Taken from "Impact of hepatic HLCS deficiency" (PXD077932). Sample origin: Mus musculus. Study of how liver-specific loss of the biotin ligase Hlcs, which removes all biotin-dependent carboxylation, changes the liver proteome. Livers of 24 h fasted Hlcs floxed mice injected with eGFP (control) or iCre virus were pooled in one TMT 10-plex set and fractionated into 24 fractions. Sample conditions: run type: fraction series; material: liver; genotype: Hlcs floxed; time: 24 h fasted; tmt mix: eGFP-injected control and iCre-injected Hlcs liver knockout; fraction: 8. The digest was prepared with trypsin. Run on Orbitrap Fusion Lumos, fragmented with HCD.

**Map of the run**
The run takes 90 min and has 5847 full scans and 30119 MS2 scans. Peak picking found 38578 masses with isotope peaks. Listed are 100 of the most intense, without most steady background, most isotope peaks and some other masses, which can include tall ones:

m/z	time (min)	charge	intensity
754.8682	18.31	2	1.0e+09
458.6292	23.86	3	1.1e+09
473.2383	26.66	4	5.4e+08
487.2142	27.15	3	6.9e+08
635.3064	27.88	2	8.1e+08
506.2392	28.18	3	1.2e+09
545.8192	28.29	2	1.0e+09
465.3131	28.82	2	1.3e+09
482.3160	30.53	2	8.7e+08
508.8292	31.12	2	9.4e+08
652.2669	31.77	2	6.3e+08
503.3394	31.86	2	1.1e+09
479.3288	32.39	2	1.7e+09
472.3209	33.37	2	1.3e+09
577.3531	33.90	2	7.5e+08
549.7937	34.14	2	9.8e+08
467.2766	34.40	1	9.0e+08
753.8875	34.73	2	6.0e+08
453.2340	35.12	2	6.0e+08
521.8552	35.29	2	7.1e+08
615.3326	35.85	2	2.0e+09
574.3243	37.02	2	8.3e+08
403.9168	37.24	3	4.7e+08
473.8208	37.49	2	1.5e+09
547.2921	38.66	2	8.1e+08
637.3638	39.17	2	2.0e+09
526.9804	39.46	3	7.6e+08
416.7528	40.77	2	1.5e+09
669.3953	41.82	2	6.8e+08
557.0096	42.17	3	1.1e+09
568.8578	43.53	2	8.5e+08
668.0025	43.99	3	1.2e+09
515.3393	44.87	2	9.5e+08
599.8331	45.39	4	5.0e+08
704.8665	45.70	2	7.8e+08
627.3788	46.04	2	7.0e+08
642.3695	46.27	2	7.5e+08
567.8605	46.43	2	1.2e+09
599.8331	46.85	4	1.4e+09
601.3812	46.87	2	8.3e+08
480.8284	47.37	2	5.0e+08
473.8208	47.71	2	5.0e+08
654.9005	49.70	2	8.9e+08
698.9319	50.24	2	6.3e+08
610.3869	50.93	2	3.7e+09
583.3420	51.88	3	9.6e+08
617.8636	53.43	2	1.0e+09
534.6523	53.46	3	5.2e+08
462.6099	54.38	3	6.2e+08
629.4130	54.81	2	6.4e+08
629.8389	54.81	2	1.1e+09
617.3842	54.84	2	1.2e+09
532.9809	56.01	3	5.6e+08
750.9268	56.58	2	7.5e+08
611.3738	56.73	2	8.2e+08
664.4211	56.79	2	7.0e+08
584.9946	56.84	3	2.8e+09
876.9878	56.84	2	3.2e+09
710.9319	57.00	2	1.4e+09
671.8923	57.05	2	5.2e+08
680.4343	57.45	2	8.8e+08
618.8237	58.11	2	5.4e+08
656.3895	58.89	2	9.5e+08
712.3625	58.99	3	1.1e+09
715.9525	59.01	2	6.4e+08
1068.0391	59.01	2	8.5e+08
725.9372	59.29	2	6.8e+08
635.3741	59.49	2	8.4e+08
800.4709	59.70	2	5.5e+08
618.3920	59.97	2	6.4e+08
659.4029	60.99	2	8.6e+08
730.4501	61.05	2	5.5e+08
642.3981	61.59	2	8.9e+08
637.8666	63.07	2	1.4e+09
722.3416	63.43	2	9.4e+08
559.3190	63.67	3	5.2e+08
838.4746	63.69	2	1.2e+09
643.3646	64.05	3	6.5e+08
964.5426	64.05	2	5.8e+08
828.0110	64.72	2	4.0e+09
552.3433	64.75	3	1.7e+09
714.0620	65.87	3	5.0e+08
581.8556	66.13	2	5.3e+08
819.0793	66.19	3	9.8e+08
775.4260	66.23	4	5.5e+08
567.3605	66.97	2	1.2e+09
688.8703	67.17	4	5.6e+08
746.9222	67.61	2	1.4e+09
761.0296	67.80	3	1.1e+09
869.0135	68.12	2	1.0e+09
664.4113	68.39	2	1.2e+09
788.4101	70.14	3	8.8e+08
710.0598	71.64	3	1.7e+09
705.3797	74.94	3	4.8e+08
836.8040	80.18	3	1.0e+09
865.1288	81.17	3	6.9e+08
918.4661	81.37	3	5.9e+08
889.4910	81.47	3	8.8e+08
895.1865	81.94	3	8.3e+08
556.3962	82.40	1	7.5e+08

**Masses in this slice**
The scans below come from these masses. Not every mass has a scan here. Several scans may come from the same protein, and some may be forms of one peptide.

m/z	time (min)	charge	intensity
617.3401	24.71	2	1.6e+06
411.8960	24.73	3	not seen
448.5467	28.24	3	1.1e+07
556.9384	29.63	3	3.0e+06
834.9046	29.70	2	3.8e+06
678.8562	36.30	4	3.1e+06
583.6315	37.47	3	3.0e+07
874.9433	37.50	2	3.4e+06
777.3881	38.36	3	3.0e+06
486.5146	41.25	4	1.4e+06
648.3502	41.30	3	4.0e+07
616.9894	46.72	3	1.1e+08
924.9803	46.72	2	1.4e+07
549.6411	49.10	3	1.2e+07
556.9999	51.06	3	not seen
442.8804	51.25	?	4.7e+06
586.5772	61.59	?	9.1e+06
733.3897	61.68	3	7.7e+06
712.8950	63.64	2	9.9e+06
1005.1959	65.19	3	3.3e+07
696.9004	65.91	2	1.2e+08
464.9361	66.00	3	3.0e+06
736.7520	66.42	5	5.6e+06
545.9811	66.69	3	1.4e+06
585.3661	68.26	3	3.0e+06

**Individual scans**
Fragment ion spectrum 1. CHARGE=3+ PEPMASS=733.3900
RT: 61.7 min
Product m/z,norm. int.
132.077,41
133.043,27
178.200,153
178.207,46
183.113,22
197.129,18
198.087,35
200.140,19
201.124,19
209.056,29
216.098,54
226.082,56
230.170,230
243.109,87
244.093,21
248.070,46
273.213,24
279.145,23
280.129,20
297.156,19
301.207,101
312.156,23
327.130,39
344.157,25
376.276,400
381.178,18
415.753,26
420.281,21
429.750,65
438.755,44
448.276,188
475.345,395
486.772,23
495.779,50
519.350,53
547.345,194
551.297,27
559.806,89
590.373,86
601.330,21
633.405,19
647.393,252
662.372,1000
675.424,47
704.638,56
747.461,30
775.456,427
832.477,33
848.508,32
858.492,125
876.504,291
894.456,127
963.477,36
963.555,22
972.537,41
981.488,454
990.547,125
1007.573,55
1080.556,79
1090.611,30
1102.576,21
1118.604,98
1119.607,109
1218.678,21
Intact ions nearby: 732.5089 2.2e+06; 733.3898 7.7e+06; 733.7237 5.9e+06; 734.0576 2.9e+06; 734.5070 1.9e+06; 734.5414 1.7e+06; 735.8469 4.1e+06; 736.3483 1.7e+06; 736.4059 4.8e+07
Annotation: y1 at 376.28; y2 at 475.35; y3 at 590.37; y4 at 647.39; y6 at 894.46; y7 at 981.49; y8 at 1080.56; b1 at 301.21; b2 at 448.28; b3 at 547.35; b4 at 662.37; b5 at 775.46; b6 at 876.50; b7 at 990.55; b8 at 1118.60; y7-H2O at 963.48; b6-H2O at 858.49; b7-H2O at 972.54; a1 at 273.21; a2 at 420.28; a3 at 519.35; a5 at 747.46; a6 at 848.51; a8 at 1090.61; internal-TN-H2O at 198.09; internal-TN at 216.10; internal-NQ at 243.11; internal-SC[Carbamidomethyl] at 248.07; internal-TNQ at 344.16; imm(C(cam)) at 133.04; whole tag at 230.17; b8 isotope at 1119.61
Best candidate: [TMT6plex]-AFVDLTNQVSC[Carbamidomethyl]SGDVK[TMT6plex]
Probability correct: 99%

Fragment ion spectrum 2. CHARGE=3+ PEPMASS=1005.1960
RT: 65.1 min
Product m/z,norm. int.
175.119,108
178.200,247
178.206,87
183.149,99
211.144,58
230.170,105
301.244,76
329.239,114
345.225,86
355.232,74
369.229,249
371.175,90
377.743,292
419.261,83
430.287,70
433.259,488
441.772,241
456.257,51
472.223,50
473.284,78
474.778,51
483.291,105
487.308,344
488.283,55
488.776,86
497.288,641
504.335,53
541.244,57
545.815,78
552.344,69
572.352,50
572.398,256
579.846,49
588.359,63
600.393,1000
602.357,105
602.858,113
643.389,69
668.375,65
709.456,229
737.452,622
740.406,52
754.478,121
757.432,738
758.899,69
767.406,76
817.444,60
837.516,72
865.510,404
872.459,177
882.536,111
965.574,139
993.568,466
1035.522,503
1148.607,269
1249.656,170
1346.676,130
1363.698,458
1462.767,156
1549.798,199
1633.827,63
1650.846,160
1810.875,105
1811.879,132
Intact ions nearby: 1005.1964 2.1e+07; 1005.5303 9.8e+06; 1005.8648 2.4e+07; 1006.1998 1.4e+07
Annotation: y1 at 175.12; y3 at 345.23; y4 at 473.28; y5 at 572.35; y6 at 643.39; y7 at 757.43; y8 at 872.46; y9 at 1035.52; y10 at 1148.61; y11 at 1249.66; y12 at 1363.70; y13 at 1462.77; y14 at 1549.80; y15 at 1650.85; y16 at 1810.88; b1 at 329.24; b2 at 430.29; b3 at 487.31; b4 at 600.39; b5 at 737.45; b5(2+) at 369.23; b6 at 865.51; b6(2+) at 433.26; b7 at 993.57; b7(2+) at 497.29; b8(2+) at 545.82; b9(2+) at 602.36; y4-NH3 at 456.26; y7-NH3 at 740.41; y12-NH3 at 1346.68; b7-H2O(2+) at 488.28; b7-NH3(2+) at 488.78; b12-H2O(2+) at 767.41; a1 at 301.24; a4 at 572.40; a5 at 709.46; a6 at 837.52; a7 at 965.57; internal-PL-CO at 183.15; internal-PL at 211.14; internal-PLC[Carbamidomethyl] at 371.18; internal-PLC[Carbamidomethyl]T at 472.22; whole tag at 230.17; b9(2+) isotope at 602.86; y16 isotope at 1811.88
Best candidate: [TMT6plex]-VTGLHQQPLC[Carbamidomethyl]TSVNTIYDNAVQGLR
Probability correct: 99%

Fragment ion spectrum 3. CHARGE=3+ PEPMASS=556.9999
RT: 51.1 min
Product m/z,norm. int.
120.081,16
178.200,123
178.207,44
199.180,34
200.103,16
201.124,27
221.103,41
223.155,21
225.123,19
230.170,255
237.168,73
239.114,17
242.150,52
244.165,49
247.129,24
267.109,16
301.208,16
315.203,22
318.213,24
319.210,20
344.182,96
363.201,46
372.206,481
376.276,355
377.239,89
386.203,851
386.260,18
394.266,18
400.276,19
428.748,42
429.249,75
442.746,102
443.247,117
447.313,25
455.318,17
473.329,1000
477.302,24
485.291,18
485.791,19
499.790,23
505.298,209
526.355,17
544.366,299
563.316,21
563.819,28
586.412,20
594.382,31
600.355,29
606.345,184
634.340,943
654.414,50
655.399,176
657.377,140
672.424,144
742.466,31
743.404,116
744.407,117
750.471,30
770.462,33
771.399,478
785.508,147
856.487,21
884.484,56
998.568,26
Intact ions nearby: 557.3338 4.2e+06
Annotation: y1 at 376.28; y2 at 473.33; y2(2+) at 237.17; y3 at 544.37; y4 at 672.42; y5 at 785.51; b1 at 377.24; b2 at 505.30; b3 at 634.34; b4 at 771.40; b4(2+) at 386.20; b5 at 884.48; b5(2+) at 442.75; b7(2+) at 563.32; y2-H2O at 455.32; y3-H2O at 526.36; y4-H2O at 654.41; y4-NH3 at 655.40; a2 at 477.30; a3 at 606.35; a4 at 743.40; a5 at 856.49; internal-QA at 200.10; internal-EH-CO at 239.11; internal-IQ at 242.15; internal-EH at 267.11; imm(F) at 120.08; whole tag at 230.17; b7(2+) isotope at 563.82
Best candidate: [TMT6plex]-FQEHIIQAPK[TMT6plex]
Probability correct: 99%

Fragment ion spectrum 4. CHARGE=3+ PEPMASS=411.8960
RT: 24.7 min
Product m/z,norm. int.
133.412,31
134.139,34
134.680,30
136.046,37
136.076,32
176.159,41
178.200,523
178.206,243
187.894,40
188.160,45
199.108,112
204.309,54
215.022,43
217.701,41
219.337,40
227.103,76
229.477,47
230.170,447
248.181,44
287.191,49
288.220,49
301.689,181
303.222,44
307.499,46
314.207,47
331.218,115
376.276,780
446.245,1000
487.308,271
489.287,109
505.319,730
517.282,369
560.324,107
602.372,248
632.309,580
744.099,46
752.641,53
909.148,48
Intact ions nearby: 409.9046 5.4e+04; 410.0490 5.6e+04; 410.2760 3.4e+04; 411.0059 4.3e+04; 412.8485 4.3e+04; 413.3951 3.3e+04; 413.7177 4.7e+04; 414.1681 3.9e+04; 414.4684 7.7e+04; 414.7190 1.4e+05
Annotation: y1 at 376.28; y2 at 505.32; y3 at 602.37; y3(2+) at 301.69; b1 at 331.22; b2 at 446.25; b3 at 517.28; b4 at 632.31; y2-H2O at 487.31; a1 at 303.22; a3 at 489.29; internal-PE-CO at 199.11; internal-PE at 227.10; whole tag at 230.17
Best candidate: [TMT6plex]-TDADPEK[TMT6plex]
Probability correct: 98%

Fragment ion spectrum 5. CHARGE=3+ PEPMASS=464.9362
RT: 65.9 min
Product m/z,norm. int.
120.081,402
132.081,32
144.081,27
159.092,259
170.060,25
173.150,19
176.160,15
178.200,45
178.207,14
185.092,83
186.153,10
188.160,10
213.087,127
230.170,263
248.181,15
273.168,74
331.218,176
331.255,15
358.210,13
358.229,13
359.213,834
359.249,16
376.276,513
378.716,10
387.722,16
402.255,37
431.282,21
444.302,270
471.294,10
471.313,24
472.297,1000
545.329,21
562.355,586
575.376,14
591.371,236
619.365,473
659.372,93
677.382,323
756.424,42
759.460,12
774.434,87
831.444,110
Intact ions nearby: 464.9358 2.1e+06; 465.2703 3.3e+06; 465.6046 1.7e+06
Annotation: y1 at 376.28; y2 at 562.36; y3 at 677.38; y4 at 774.43; y4(2+) at 387.72; b1 at 359.21; b2 at 472.30; b3 at 619.37; b5 at 831.44; y1-NH3 at 359.25; y2-NH3 at 545.33; y2-NH3(2+) at 273.17; y3-H2O at 659.37; y4-H2O at 756.42; y4-H2O(2+) at 378.72; a1 at 331.22; a2 at 444.30; a3 at 591.37; internal-PD-CO at 185.09; internal-PD at 213.09; internal-LFP at 358.21; imm(F) at 120.08; imm(W) at 159.09; whole tag at 230.17
Best candidate: [TMT6plex]-ELFPDWK[TMT6plex]
Probability correct: 99%

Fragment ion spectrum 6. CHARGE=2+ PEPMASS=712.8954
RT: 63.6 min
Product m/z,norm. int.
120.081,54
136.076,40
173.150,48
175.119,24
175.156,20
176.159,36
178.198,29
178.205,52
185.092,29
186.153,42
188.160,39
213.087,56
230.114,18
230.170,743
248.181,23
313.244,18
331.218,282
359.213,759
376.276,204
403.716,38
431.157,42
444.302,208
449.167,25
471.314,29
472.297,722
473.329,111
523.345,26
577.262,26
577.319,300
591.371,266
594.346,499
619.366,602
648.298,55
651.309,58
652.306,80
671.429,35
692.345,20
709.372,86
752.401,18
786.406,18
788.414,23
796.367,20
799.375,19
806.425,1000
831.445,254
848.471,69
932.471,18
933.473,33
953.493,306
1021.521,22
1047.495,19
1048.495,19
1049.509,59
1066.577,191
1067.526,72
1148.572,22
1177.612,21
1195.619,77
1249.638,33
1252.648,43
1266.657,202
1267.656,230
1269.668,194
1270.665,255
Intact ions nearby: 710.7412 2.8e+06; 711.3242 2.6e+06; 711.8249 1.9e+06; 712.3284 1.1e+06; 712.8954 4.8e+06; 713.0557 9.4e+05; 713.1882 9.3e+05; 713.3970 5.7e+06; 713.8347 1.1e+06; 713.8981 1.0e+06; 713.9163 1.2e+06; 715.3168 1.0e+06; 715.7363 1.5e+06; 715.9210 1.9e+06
Relative to scan 5, this peptide measures about 31.99 Da heavier. Shared peaks include that scan's b1, b2, b3, b5 and y1. Moved by the same mass, divided by the ion's charge: that scan's y2 to 594.35, y3 to 709.37, y4 to 806.43, y4(2+) to 403.72.
Annotation: y1 at 376.28; y2 at 594.35; y3 at 709.37; y4 at 806.43; y4(2+) at 403.72; y5 at 953.49; y6 at 1066.58; b1 at 359.21; b2 at 472.30; b3 at 619.37; b5 at 831.45; b6 at 1049.51; y2-NH3 at 577.32; y3-NH3 at 692.35; y4-H2O at 788.41; a1 at 331.22; a2 at 444.30; a3 at 591.37; a6 at 1021.52; internal-PD-CO at 185.09; internal-PD at 213.09; internal-PDW[Dioxidation] at 431.16; imm(F) at 120.08; whole tag at 230.17
Best candidate: [TMT6plex]-ELFPDW[Dioxidation]K[TMT6plex]
Probability correct: 90%

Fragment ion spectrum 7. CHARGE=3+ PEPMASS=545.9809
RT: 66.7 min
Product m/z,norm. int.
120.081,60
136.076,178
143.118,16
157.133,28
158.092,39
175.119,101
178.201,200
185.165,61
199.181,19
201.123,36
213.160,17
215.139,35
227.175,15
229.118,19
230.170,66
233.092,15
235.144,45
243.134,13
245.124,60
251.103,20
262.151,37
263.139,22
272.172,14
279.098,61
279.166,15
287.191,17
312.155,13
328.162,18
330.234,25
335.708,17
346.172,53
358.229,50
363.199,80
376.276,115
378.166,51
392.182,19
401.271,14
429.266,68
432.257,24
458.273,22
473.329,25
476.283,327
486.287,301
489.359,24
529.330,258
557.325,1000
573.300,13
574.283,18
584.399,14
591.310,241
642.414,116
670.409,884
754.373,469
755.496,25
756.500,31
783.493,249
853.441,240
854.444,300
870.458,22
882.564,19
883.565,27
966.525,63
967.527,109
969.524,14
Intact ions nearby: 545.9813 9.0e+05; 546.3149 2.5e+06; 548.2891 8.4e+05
Annotation: y1 at 175.12; y2 at 262.15; y3 at 363.20; y4 at 476.28; y5 at 591.31; y6 at 754.37; y7 at 853.44; y8 at 966.53; b1 at 287.19; b2 at 358.23; b3 at 429.27; b4 at 486.29; b5 at 557.33; b6 at 670.41; b7 at 783.49; b8 at 882.56; y1-NH3 at 158.09; y2-NH3 at 245.12; y3-NH3 at 346.17; y4-H2O at 458.27; y5-H2O at 573.30; y5-NH3 at 574.28; a2 at 330.23; a3 at 401.27; a5 at 529.33; a6 at 642.41; a7 at 755.50; internal-LV-CO at 185.17; internal-LL-CO at 199.18; internal-DI-CO at 201.12; internal-LV at 213.16; internal-IT at 215.14; internal-LL at 227.18; internal-DI at 229.12; internal-VY-CO at 235.14; internal-YD-CO at 251.10; internal-VY at 263.14; internal-YD at 279.10; internal-VYD at 378.17; internal-YDI at 392.18; imm(Y) at 136.08; whole tag at 230.17
Best candidate: [TMT6plex]-GAAGALLVYDITSR
Probability correct: 99%

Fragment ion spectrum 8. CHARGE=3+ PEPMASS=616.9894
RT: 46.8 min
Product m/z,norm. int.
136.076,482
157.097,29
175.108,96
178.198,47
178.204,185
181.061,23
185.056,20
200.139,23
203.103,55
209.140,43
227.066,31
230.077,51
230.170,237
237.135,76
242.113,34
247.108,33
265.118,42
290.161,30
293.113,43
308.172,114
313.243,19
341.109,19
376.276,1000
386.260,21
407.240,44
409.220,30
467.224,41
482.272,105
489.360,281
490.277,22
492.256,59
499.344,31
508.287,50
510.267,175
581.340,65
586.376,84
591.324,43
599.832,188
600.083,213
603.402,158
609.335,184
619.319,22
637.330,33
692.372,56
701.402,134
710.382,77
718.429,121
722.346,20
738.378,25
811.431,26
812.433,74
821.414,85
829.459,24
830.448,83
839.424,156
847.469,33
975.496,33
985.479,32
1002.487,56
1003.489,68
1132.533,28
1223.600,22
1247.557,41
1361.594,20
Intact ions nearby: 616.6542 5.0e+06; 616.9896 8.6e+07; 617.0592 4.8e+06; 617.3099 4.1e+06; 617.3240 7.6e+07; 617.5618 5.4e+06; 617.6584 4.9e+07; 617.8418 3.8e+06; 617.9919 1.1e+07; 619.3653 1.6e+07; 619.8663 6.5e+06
Annotation: y1 at 376.28; y2 at 489.36; y3 at 603.40; y4 at 718.43; y5 at 847.47; b2 at 203.10; b5 at 510.27; b6 at 609.34; b7 at 710.38; b8 at 839.42; b9 at 1002.49; y3-NH3 at 586.38; y4-NH3 at 701.40; y5-H2O at 829.46; y5-NH3 at 830.45; y8-NH3 at 1223.60; b3-H2O at 242.11; b5-H2O at 492.26; b6-H2O at 591.32; b7-H2O at 692.37; b8-H2O at 821.41; a2 at 175.11; a5 at 482.27; a6 at 581.34; a8 at 811.43; internal-HV-CO at 209.14; internal-DN at 230.08; internal-HV at 237.14; internal-EY-CO at 265.12; internal-EY at 293.11; internal-GLH at 308.17; internal-GLHV at 407.24; internal-TGLH at 409.22; internal-HVTE at 467.22; imm(Y) at 136.08; whole tag at 230.17; b9 isotope at 1003.49
Best candidate: TTGLHVTEYEDNLK[TMT6plex]
Probability correct: 99%

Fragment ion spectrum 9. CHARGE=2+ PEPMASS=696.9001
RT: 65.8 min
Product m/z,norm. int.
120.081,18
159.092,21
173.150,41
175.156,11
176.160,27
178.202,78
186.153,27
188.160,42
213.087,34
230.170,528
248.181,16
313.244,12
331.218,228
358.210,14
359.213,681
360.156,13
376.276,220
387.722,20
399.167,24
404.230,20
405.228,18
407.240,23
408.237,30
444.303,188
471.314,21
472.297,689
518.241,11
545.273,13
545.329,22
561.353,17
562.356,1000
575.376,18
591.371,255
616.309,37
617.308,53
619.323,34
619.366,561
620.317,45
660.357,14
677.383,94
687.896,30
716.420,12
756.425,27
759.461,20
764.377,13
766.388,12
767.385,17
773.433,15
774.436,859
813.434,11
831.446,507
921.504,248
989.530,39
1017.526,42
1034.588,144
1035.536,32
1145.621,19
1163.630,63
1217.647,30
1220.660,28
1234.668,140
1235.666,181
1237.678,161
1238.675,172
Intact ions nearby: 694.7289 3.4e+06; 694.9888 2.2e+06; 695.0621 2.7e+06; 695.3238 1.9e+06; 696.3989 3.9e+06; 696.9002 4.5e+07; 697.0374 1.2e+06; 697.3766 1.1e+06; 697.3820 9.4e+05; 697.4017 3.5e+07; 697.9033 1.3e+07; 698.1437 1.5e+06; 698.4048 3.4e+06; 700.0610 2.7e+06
The same neutral mass as scan 5, in a different charge state and at about the same time. The peaks in common include scan 5's b2, b3, b5, y1, y2, y3, y4 and y4(2+).
Annotation: y1 at 376.28; y2 at 562.36; y3 at 677.38; y4 at 774.44; y4(2+) at 387.72; y5 at 921.50; y6 at 1034.59; b1 at 359.21; b2 at 472.30; b3 at 619.37; b4 at 716.42; b5 at 831.45; b6 at 1017.53; y2-NH3 at 545.33; y3-NH3 at 660.36; y4-H2O at 756.43; b5-H2O at 813.43; a1 at 331.22; a2 at 444.30; a3 at 591.37; a6 at 989.53; precursor-H2O(2+) at 687.90; internal-PD at 213.09; internal-LFP at 358.21; internal-FPD at 360.16; internal-PDW at 399.17; imm(F) at 120.08; imm(W) at 159.09; whole tag at 230.17
Best candidate: [TMT6plex]-ELFPDWK[TMT6plex]
Probability correct: 99%

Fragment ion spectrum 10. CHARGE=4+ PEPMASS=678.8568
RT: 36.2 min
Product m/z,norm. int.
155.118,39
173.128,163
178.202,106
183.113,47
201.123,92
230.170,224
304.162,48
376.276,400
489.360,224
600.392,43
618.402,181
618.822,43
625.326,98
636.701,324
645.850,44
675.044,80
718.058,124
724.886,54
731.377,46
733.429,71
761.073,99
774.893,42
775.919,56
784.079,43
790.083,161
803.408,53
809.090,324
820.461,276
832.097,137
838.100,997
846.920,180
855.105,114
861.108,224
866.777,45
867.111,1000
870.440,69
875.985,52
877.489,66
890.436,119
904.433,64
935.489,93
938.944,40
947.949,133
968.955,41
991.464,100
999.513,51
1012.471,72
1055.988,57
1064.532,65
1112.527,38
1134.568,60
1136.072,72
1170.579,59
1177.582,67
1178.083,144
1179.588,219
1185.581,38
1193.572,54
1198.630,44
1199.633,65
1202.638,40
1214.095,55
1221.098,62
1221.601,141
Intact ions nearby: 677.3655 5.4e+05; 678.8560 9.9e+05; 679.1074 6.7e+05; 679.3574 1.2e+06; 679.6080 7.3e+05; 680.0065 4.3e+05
Annotation: y1 at 376.28; y2 at 489.36; y3 at 618.40; y4 at 733.43; y5 at 820.46; y6 at 935.49; y7 at 1064.53; y8 at 1193.57; y9(2+) at 775.92; y10(3+) at 636.70; y11(3+) at 675.04; y12(3+) at 718.06; y13(3+) at 761.07; y14(3+) at 790.08; y15(3+) at 809.09; y16(3+) at 838.10; y17(3+) at 867.11; b2 at 201.12; b16(2+) at 1112.53; y3-H2O at 600.39; b2-H2O at 183.11; a2 at 173.13; internal-EEDK[TMT6plex] at 731.38; whole tag at 230.17
Best candidate: LSSGSEEDK[TMT6plex]K[TMT6plex]EEDSDEIK[TMT6plex]
Probability correct: 99%

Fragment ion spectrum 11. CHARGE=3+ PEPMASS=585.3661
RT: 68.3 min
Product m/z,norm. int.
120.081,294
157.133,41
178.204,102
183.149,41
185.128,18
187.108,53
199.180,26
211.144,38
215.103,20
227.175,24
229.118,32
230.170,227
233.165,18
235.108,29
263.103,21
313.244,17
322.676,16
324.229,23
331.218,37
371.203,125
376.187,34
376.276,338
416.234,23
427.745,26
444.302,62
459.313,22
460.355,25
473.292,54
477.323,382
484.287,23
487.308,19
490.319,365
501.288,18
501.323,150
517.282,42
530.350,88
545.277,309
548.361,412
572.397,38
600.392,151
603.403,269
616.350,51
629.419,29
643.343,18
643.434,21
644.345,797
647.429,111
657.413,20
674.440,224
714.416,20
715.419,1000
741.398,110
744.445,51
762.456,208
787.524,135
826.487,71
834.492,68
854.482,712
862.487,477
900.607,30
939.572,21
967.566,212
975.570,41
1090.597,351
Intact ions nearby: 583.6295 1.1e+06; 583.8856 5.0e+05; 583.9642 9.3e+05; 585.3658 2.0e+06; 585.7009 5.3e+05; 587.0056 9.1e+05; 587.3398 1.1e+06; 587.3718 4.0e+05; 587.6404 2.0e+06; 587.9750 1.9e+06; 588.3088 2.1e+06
Annotation: y1 at 376.28; y2 at 490.32; y3 at 603.40; y4 at 674.44; y5 at 787.52; y6 at 900.61; b2 at 416.23; b3 at 545.28; b4 at 644.35; b5 at 741.40; b6 at 854.48; b7 at 967.57; y2-NH3 at 473.29; y4-NH3 at 657.41; a3 at 517.28; a4 at 616.35; a6 at 826.49; a7 at 939.57; internal-LA-CO at 157.13; internal-PI-CO at 183.15; internal-LA at 185.13; internal-II-CO at 199.18; internal-PI at 211.14; internal-II at 227.18; internal-EV at 229.12; internal-PII at 324.23; whole tag at 230.17
Best candidate: [TMT6plex]-DAEVPIILAINK[TMT6plex]
Probability correct: 99%

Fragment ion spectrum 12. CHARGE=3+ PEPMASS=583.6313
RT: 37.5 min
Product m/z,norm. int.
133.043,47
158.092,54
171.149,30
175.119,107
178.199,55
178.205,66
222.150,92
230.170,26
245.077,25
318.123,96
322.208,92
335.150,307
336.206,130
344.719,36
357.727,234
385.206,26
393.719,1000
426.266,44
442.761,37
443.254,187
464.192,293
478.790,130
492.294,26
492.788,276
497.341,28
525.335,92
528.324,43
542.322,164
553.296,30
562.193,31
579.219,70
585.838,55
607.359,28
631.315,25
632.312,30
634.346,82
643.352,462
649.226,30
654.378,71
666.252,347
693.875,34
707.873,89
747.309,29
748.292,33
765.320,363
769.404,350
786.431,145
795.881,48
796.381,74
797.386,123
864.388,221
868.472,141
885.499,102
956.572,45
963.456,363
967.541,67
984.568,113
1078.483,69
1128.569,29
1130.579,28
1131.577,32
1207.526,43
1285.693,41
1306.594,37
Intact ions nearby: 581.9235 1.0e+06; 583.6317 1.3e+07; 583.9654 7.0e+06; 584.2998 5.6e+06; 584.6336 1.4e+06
Annotation: y1 at 175.12; y2 at 335.15; y3 at 464.19; y4 at 579.22; y5 at 666.25; y6 at 765.32; y7 at 864.39; y8 at 963.46; y9 at 1078.48; y10 at 1207.53; y11 at 1306.59; b2(2+) at 222.15; b4(2+) at 336.21; b5 at 786.43; b5(2+) at 393.72; b6 at 885.50; b6(2+) at 443.25; b7 at 984.57; b7(2+) at 492.79; b8(2+) at 542.32; b9(2+) at 585.84; b10 at 1285.69; b10(2+) at 643.35; b11(2+) at 707.87; y1-NH3 at 158.09; y2-NH3 at 318.12; y4-NH3 at 562.19; y5-NH3 at 649.23; y6-H2O at 747.31; y6-NH3 at 748.29; b2-NH3 at 426.27; b3-NH3 at 525.34; b4-NH3 at 654.38; b5-NH3 at 769.40; b5-NH3(2+) at 385.21; b6-NH3 at 868.47; b7-NH3 at 967.54; b10-H2O(2+) at 634.35; a7 at 956.57; internal-ED at 245.08; imm(C(cam)) at 133.04; whole tag at 230.17
Best candidate: [TMT6plex]-GRVEDVVVSDEC[Carbamidomethyl]R
Probability correct: 99%

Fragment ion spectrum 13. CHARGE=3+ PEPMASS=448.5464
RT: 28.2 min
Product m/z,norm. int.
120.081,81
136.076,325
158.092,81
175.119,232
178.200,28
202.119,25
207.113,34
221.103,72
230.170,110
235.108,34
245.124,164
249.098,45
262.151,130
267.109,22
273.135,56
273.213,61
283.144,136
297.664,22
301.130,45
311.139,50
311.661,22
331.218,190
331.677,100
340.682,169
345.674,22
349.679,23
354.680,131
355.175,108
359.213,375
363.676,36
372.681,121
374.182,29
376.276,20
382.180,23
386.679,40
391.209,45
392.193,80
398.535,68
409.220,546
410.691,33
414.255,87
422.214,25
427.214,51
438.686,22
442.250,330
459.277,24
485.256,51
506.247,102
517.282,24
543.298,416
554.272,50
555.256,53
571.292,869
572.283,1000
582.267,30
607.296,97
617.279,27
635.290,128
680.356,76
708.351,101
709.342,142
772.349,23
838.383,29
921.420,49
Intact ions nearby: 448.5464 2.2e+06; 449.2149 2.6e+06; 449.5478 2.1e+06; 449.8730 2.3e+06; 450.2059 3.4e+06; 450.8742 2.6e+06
Annotation: y1 at 175.12; y2 at 262.15; y3 at 409.22; y4 at 572.28; y5 at 709.34; y5(2+) at 355.18; y6 at 838.38; b1 at 359.21; b2 at 506.25; b3 at 635.29; b4 at 772.35; b4(2+) at 386.68; y1-NH3 at 158.09; y2-NH3 at 245.12; y3-H2O at 391.21; y3-NH3 at 392.19; y4-H2O at 554.27; y4-NH3 at 555.26; y6-H2O(2+) at 410.69; y7-CH4SO at 921.42; b2-CH4SO at 442.25; b3-CH4SO at 571.29; b3-H2O at 617.28; b4-CH4SO at 708.35; a1 at 331.22; a3 at 607.30; precursor-CH4SO(3+) at 427.21; internal-FS-CO at 207.11; internal-FS at 235.11; internal-EH-H2O at 249.10; internal-EH at 267.11; internal-HY-CO at 273.14; internal-YF-CO at 283.14; internal-HY at 301.13; internal-YF at 311.14; imm(F) at 120.08; imm(Y) at 136.08; whole tag at 230.17
Best candidate: [TMT6plex]-EM[Oxidation]EHYFSR
Probability correct: 99%

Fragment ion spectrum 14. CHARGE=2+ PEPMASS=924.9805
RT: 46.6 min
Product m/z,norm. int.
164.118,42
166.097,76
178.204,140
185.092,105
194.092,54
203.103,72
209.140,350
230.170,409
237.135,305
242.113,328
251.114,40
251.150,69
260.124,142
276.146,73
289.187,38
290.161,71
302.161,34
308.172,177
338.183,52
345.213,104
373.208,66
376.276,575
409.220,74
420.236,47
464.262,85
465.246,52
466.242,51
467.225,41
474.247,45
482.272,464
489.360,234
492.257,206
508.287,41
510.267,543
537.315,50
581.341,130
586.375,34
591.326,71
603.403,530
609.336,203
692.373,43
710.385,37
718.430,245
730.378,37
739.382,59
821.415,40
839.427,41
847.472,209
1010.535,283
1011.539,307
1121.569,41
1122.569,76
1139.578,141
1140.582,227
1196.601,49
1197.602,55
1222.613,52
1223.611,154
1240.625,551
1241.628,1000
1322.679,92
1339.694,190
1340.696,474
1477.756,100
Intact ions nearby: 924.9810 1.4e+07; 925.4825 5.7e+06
Same neutral mass as scan 8, at another charge and at about the same time. Shared peaks include that scan's b6, b7, b8, y1, y2, y3, y4 and y5.
Annotation: y1 at 376.28; y2 at 489.36; y3 at 603.40; y4 at 718.43; y5 at 847.47; y6 at 1010.54; y7 at 1139.58; y8 at 1240.63; y9 at 1339.69; b2 at 203.10; b3 at 260.12; b4 at 373.21; b5 at 510.27; b6 at 609.34; b7 at 710.39; b8 at 839.43; y3-NH3 at 586.38; y7-H2O at 1121.57; y8-H2O at 1222.61; y9-NH3 at 1322.68; b2-H2O at 185.09; b3-H2O at 242.11; b5-H2O at 492.26; b6-H2O at 591.33; b7-H2O at 692.37; b8-H2O at 821.42; a4 at 345.21; a5 at 482.27; a6 at 581.34; internal-HV-CO at 209.14; internal-HV at 237.14; internal-LH at 251.15; internal-GLH at 308.17; internal-HVT at 338.18; internal-TGLH at 409.22; internal-HVTE at 467.23; whole tag at 230.17; y6 isotope at 1011.54
Best candidate: TTGLHVTEYEDNLK[TMT6plex]
Probability correct: 99%

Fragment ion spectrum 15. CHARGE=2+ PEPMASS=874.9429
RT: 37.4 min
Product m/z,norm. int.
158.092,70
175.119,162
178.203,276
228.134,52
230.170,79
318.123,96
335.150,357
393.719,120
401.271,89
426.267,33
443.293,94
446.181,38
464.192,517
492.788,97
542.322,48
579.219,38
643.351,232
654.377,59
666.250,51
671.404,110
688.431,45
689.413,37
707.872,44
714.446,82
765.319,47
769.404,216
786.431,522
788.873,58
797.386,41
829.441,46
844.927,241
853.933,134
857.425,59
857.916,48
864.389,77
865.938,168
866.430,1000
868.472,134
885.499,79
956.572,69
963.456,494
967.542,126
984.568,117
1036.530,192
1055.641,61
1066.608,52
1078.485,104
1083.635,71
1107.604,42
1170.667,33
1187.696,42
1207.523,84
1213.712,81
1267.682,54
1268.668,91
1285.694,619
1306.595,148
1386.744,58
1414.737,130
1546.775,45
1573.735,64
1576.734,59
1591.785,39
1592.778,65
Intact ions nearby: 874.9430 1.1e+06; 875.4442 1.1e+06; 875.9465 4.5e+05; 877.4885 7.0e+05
The same neutral mass as scan 12, at another charge and at about the same time. The peaks in common include that scan's y4, y5, y6, y7, y8, y9, y10 and y11.
Annotation: y1 at 175.12; y2 at 335.15; y3 at 464.19; y4 at 579.22; y5 at 666.25; y6 at 765.32; y7 at 864.39; y8 at 963.46; y9 at 1078.49; y10 at 1207.52; y11 at 1306.60; b2 at 443.29; b4 at 671.40; b5 at 786.43; b6 at 885.50; b7 at 984.57; b7(2+) at 492.79; b8 at 1083.64; b8(2+) at 542.32; b9 at 1170.67; b10 at 1285.69; b10(2+) at 643.35; b11 at 1414.74; b11(2+) at 707.87; y1-NH3 at 158.09; y2-NH3 at 318.12; y3-H2O at 446.18; b2-NH3 at 426.27; b4-NH3 at 654.38; b5-NH3 at 769.40; b6-NH3 at 868.47; b7-NH3 at 967.54; b8-NH3 at 1066.61; b10-H2O at 1267.68; b10-NH3 at 1268.67; a7 at 956.57; a8 at 1055.64; a11 at 1386.74; precursor-H2O(2+) at 865.94; precursor-NH3(2+) at 866.43; whole tag at 230.17
Best candidate: [TMT6plex]-GRVEDVVVSDEC[Carbamidomethyl]R
Probability correct: 99%

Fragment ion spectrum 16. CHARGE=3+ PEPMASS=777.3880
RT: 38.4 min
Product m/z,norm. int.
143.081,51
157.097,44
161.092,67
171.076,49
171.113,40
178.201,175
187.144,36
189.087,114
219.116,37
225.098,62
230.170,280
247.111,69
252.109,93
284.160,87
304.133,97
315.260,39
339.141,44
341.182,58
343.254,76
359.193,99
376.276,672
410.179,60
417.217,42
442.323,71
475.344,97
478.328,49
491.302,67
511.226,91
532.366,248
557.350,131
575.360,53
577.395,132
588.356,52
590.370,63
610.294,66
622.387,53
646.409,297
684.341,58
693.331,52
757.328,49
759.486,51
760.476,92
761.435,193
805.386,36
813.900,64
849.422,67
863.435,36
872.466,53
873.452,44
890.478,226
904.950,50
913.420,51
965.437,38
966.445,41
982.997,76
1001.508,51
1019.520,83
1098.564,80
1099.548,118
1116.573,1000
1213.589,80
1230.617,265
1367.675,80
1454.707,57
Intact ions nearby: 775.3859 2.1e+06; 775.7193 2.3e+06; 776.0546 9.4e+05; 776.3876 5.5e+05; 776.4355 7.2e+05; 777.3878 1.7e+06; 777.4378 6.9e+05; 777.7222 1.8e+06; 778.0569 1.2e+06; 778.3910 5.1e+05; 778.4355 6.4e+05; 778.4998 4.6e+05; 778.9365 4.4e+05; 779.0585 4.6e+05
Annotation: y1 at 376.28; y2 at 475.34; y3 at 532.37; y4 at 646.41; y5 at 761.44; y6 at 890.48; y7 at 1019.52; y8 at 1116.57; y9 at 1230.62; y10 at 1367.68; y10(2+) at 684.34; y11 at 1454.71; y13(2+) at 813.90; y14(2+) at 863.44; b2 at 189.09; b4 at 359.19; y6-H2O at 872.47; y6-NH3 at 873.45; y7-H2O at 1001.51; y8-H2O at 1098.56; y8-NH3 at 1099.55; y9-NH3 at 1213.59; y13-NH3(2+) at 805.39; b2-H2O at 171.08; b3-H2O at 284.16; b4-H2O at 341.18; a2 at 161.09; internal-GV at 157.10; internal-IG at 171.11; internal-VM[Oxidation]-CO at 219.12; internal-SH at 225.10; internal-VM[Oxidation] at 247.11; internal-HN at 252.11; internal-GVM[Oxidation] at 304.13; internal-SHN at 339.14; internal-ASHN at 410.18; internal-IGVM[Oxidation] at 417.22; whole tag at 230.17
Best candidate: STIGVM[Oxidation]VTASHNPEEDNGVK[TMT6plex]
Probability correct: 99%

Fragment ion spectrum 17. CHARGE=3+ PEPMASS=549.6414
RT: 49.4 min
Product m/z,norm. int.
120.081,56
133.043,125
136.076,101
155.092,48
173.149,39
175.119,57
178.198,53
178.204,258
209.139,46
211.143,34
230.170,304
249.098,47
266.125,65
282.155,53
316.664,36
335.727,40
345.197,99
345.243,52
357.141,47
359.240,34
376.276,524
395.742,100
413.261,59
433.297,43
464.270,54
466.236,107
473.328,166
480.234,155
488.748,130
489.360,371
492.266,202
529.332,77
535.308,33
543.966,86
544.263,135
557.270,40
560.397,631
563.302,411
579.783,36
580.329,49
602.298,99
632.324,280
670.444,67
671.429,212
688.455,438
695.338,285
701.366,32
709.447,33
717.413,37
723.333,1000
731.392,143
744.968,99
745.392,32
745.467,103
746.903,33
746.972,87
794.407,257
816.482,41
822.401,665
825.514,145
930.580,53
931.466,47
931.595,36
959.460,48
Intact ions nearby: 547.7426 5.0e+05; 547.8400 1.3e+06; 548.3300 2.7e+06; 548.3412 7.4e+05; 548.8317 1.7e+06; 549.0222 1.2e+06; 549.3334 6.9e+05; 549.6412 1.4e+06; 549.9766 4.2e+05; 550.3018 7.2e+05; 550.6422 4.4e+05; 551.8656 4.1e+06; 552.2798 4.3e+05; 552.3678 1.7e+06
Annotation: y1 at 376.28; y2 at 489.36; y3 at 560.40; y4 at 688.46; y5 at 825.51; y5(2+) at 413.26; b1 at 345.20; b2 at 492.27; b3 at 563.30; b4 at 723.33; b5 at 822.40; b6 at 959.46; b6(2+) at 480.23; b7(2+) at 544.26; b8(2+) at 579.78; y4-H2O at 670.44; y4-NH3 at 671.43; a2 at 464.27; a3 at 535.31; a4 at 695.34; a5 at 794.41; a6 at 931.47; precursor-NH3(3+) at 543.97; internal-HQ at 266.13; imm(F) at 120.08; imm(C(cam)) at 133.04; whole tag at 230.17
Best candidate: [TMT6plex]-DFAC[Carbamidomethyl]VHQALK[TMT6plex]
Probability correct: 99%

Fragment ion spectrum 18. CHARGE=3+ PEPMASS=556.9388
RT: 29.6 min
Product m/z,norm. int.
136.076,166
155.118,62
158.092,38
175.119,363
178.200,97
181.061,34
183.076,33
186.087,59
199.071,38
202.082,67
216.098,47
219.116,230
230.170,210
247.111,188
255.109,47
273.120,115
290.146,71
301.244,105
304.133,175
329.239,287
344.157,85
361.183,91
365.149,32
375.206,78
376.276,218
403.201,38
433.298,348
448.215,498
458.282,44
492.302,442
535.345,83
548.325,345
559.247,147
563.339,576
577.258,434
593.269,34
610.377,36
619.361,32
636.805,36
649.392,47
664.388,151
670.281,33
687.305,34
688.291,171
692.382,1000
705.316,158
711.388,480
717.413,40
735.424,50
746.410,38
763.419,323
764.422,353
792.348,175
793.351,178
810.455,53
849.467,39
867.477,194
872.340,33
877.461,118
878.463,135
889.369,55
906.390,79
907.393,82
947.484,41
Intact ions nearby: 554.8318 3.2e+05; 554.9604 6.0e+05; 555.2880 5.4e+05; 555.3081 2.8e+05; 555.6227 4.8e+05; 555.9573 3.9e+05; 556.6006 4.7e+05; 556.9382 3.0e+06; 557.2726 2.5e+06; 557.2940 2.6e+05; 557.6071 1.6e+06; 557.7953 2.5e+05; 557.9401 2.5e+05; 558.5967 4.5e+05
Annotation: y1 at 175.12; y2 at 290.15; y3 at 361.18; y4 at 448.22; y5 at 577.26; y6 at 705.32; y7 at 792.35; y8 at 906.39; b1 at 329.24; b2 at 492.30; b3 at 563.34; b4 at 692.38; b5 at 763.42; b6 at 877.46; y1-NH3 at 158.09; y2-NH3 at 273.12; y3-NH3 at 344.16; y4-NH3(2+) at 216.10; y5-H2O at 559.25; y6-H2O at 687.31; y6-NH3 at 688.29; y8-NH3 at 889.37; a1 at 301.24; a3 at 535.35; a4 at 664.39; a5 at 735.42; a6 at 849.47; internal-AN at 186.09; internal-NS at 202.08; imm(Y) at 136.08; whole tag at 230.17; y7 isotope at 793.35; y8 isotope at 907.39
Best candidate: [TMT6plex]-VYAEANSQESADR
Probability correct: 99%

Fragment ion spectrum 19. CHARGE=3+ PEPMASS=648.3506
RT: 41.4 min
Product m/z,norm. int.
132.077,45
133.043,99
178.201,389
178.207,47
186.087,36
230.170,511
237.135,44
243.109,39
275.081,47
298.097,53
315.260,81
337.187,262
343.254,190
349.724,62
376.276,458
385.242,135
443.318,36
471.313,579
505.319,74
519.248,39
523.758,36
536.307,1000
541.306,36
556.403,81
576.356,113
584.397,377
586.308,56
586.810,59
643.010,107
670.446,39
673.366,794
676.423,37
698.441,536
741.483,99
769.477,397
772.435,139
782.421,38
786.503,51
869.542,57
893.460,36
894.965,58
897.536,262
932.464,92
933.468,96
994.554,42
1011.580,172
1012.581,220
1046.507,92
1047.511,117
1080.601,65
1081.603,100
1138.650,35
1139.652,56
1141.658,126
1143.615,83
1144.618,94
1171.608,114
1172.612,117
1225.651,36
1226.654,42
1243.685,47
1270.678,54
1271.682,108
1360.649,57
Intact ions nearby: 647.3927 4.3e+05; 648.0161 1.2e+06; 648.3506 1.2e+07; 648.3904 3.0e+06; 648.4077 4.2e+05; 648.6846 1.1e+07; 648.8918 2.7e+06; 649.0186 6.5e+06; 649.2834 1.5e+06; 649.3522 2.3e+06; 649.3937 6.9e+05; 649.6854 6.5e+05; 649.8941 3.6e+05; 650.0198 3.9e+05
Annotation: y1 at 376.28; y2 at 536.31; y3 at 673.37; y3(2+) at 337.19; y4 at 772.44; y5 at 932.46; y6 at 1046.51; y6(2+) at 523.76; b1 at 343.25; b2 at 471.31; b3 at 584.40; b4 at 698.44; b5 at 769.48; b6 at 897.54; b7 at 1011.58; b8 at 1171.61; b9 at 1270.68; b7-NH3 at 994.55; a1 at 315.26; a2 at 443.32; a3 at 556.40; a4 at 670.45; a5 at 741.48; a6 at 869.54; a8 at 1143.62; internal-NA at 186.09; internal-VH at 237.14; internal-QN at 243.11; internal-NC[Carbamidomethyl] at 275.08; internal-HC[Carbamidomethyl] at 298.10; imm(C(cam)) at 133.04; whole tag at 230.17; y5 isotope at 933.47; y6 isotope at 1047.51; a8 isotope at 1144.62; b8 isotope at 1172.61
Best candidate: [TMT6plex]-LQINAQNC[Carbamidomethyl]VHC[Carbamidomethyl]K[TMT6plex]
Probability correct: 99%

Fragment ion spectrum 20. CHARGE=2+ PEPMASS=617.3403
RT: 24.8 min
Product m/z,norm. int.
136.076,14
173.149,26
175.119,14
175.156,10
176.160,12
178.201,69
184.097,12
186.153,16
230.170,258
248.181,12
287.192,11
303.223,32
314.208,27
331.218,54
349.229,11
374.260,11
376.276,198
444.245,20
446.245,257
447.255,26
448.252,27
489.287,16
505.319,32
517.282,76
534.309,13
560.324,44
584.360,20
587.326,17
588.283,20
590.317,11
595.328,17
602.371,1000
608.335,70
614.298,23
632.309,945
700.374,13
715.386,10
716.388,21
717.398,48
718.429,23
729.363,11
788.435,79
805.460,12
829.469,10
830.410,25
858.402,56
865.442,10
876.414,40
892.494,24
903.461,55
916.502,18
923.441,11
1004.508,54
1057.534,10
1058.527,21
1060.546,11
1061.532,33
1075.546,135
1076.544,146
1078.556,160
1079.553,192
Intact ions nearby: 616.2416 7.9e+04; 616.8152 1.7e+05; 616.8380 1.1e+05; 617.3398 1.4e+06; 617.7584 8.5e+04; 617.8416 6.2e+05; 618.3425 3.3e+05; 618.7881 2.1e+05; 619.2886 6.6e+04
The same neutral mass as scan 4, at another charge and at about the same time. Shared peaks include scan 4's b1, b2, b3, b4, y1, y2 and y3.
Annotation: y1 at 376.28; y2 at 505.32; y3 at 602.37; y4 at 717.40; y5 at 788.44; y6 at 903.46; b1 at 331.22; b2 at 446.25; b3 at 517.28; b4 at 632.31; b5 at 729.36; b6 at 858.40; y3-H2O at 584.36; y4-NH3 at 700.37; b4-H2O at 614.30; a1 at 303.22; a3 at 489.29; a6 at 830.41; precursor-H2O(2+) at 608.34; whole tag at 230.17
Best candidate: [TMT6plex]-TDADPEK[TMT6plex]
Probability correct: 99%

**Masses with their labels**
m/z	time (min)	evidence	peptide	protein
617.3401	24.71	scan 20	[TMT6plex]-TDADPEK[TMT6plex]	Mtif2
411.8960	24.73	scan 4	[TMT6plex]-TDADPEK[TMT6plex]	Mtif2
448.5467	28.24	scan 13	[TMT6plex]-EM[Oxidation]EHYFSR	Pgm3
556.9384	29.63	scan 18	[TMT6plex]-VYAEANSQESADR	Pgm3
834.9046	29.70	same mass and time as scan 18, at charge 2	[TMT6plex]-VYAEANSQESADR	Pgm3
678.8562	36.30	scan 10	LSSGSEEDK[TMT6plex]K[TMT6plex]EEDSDEIK[TMT6plex]	Chordc1
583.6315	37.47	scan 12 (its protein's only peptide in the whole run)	[TMT6plex]-GRVEDVVVSDEC[Carbamidomethyl]R	Gnpnat1 (rests on one peptide)
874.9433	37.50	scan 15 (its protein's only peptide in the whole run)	[TMT6plex]-GRVEDVVVSDEC[Carbamidomethyl]R	Gnpnat1 (rests on one peptide)
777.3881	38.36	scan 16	STIGVM[Oxidation]VTASHNPEEDNGVK[TMT6plex]	Pgm3
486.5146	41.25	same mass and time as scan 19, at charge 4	[TMT6plex]-LQINAQNC[Carbamidomethyl]VHC[Carbamidomethyl]K[TMT6plex]	Etfdh
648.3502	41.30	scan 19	[TMT6plex]-LQINAQNC[Carbamidomethyl]VHC[Carbamidomethyl]K[TMT6plex]	Etfdh
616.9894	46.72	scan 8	TTGLHVTEYEDNLK[TMT6plex]	Etfdh
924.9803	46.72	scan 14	TTGLHVTEYEDNLK[TMT6plex]	Etfdh
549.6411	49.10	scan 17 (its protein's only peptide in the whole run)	[TMT6plex]-DFAC[Carbamidomethyl]VHQALK[TMT6plex]	Serping1 (rests on one peptide)
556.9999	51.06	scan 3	[TMT6plex]-FQEHIIQAPK[TMT6plex]	Chordc1
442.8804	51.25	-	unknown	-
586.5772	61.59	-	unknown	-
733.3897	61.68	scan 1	[TMT6plex]-AFVDLTNQVSC[Carbamidomethyl]SGDVK[TMT6plex]	Pgm3
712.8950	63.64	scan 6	[TMT6plex]-ELFPDW[Dioxidation]K[TMT6plex]	Etfdh
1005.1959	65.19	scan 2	[TMT6plex]-VTGLHQQPLC[Carbamidomethyl]TSVNTIYDNAVQGLR	Lrrc59
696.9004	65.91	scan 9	[TMT6plex]-ELFPDWK[TMT6plex]	Etfdh
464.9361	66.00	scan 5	[TMT6plex]-ELFPDWK[TMT6plex]	Etfdh
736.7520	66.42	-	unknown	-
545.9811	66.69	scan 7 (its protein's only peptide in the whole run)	[TMT6plex]-GAAGALLVYDITSR	Rab4a (or a close relative) (rests on one peptide)
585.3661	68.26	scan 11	[TMT6plex]-DAEVPIILAINK[TMT6plex]	Mtif2

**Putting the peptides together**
- Scans 1, 13, 16 and 18: 4 peptides of Phosphoacetylglucosamine mutase (Pgm3, Q9CYR6). These scans cover residues 55-74, 190-205, 223-230 and 506-518 of its 542 residues.
- Scans 3 and 10: 2 peptides of Cysteine and histidine-rich domain-containing protein 1 (Chordc1, Q9D1P4). These scans cover residues 92-101 and 135-152 of its 331 residues.
- Scans 4, 11 and 20: 2 peptides of Translation initiation factor IF-2, mitochondrial (Mtif2, Q91YJ5). These scans cover residues 278-289 and 293-299 of its 727 residues.
- Scans 5, 6, 8, 9, 14 and 19: 3 peptides of Electron transfer flavoprotein-ubiquinone oxidoreductase, mitochondrial (Etfdh, Q921G7). These scans cover residues 125-131, 426-439 and 578-589 of its 616 residues.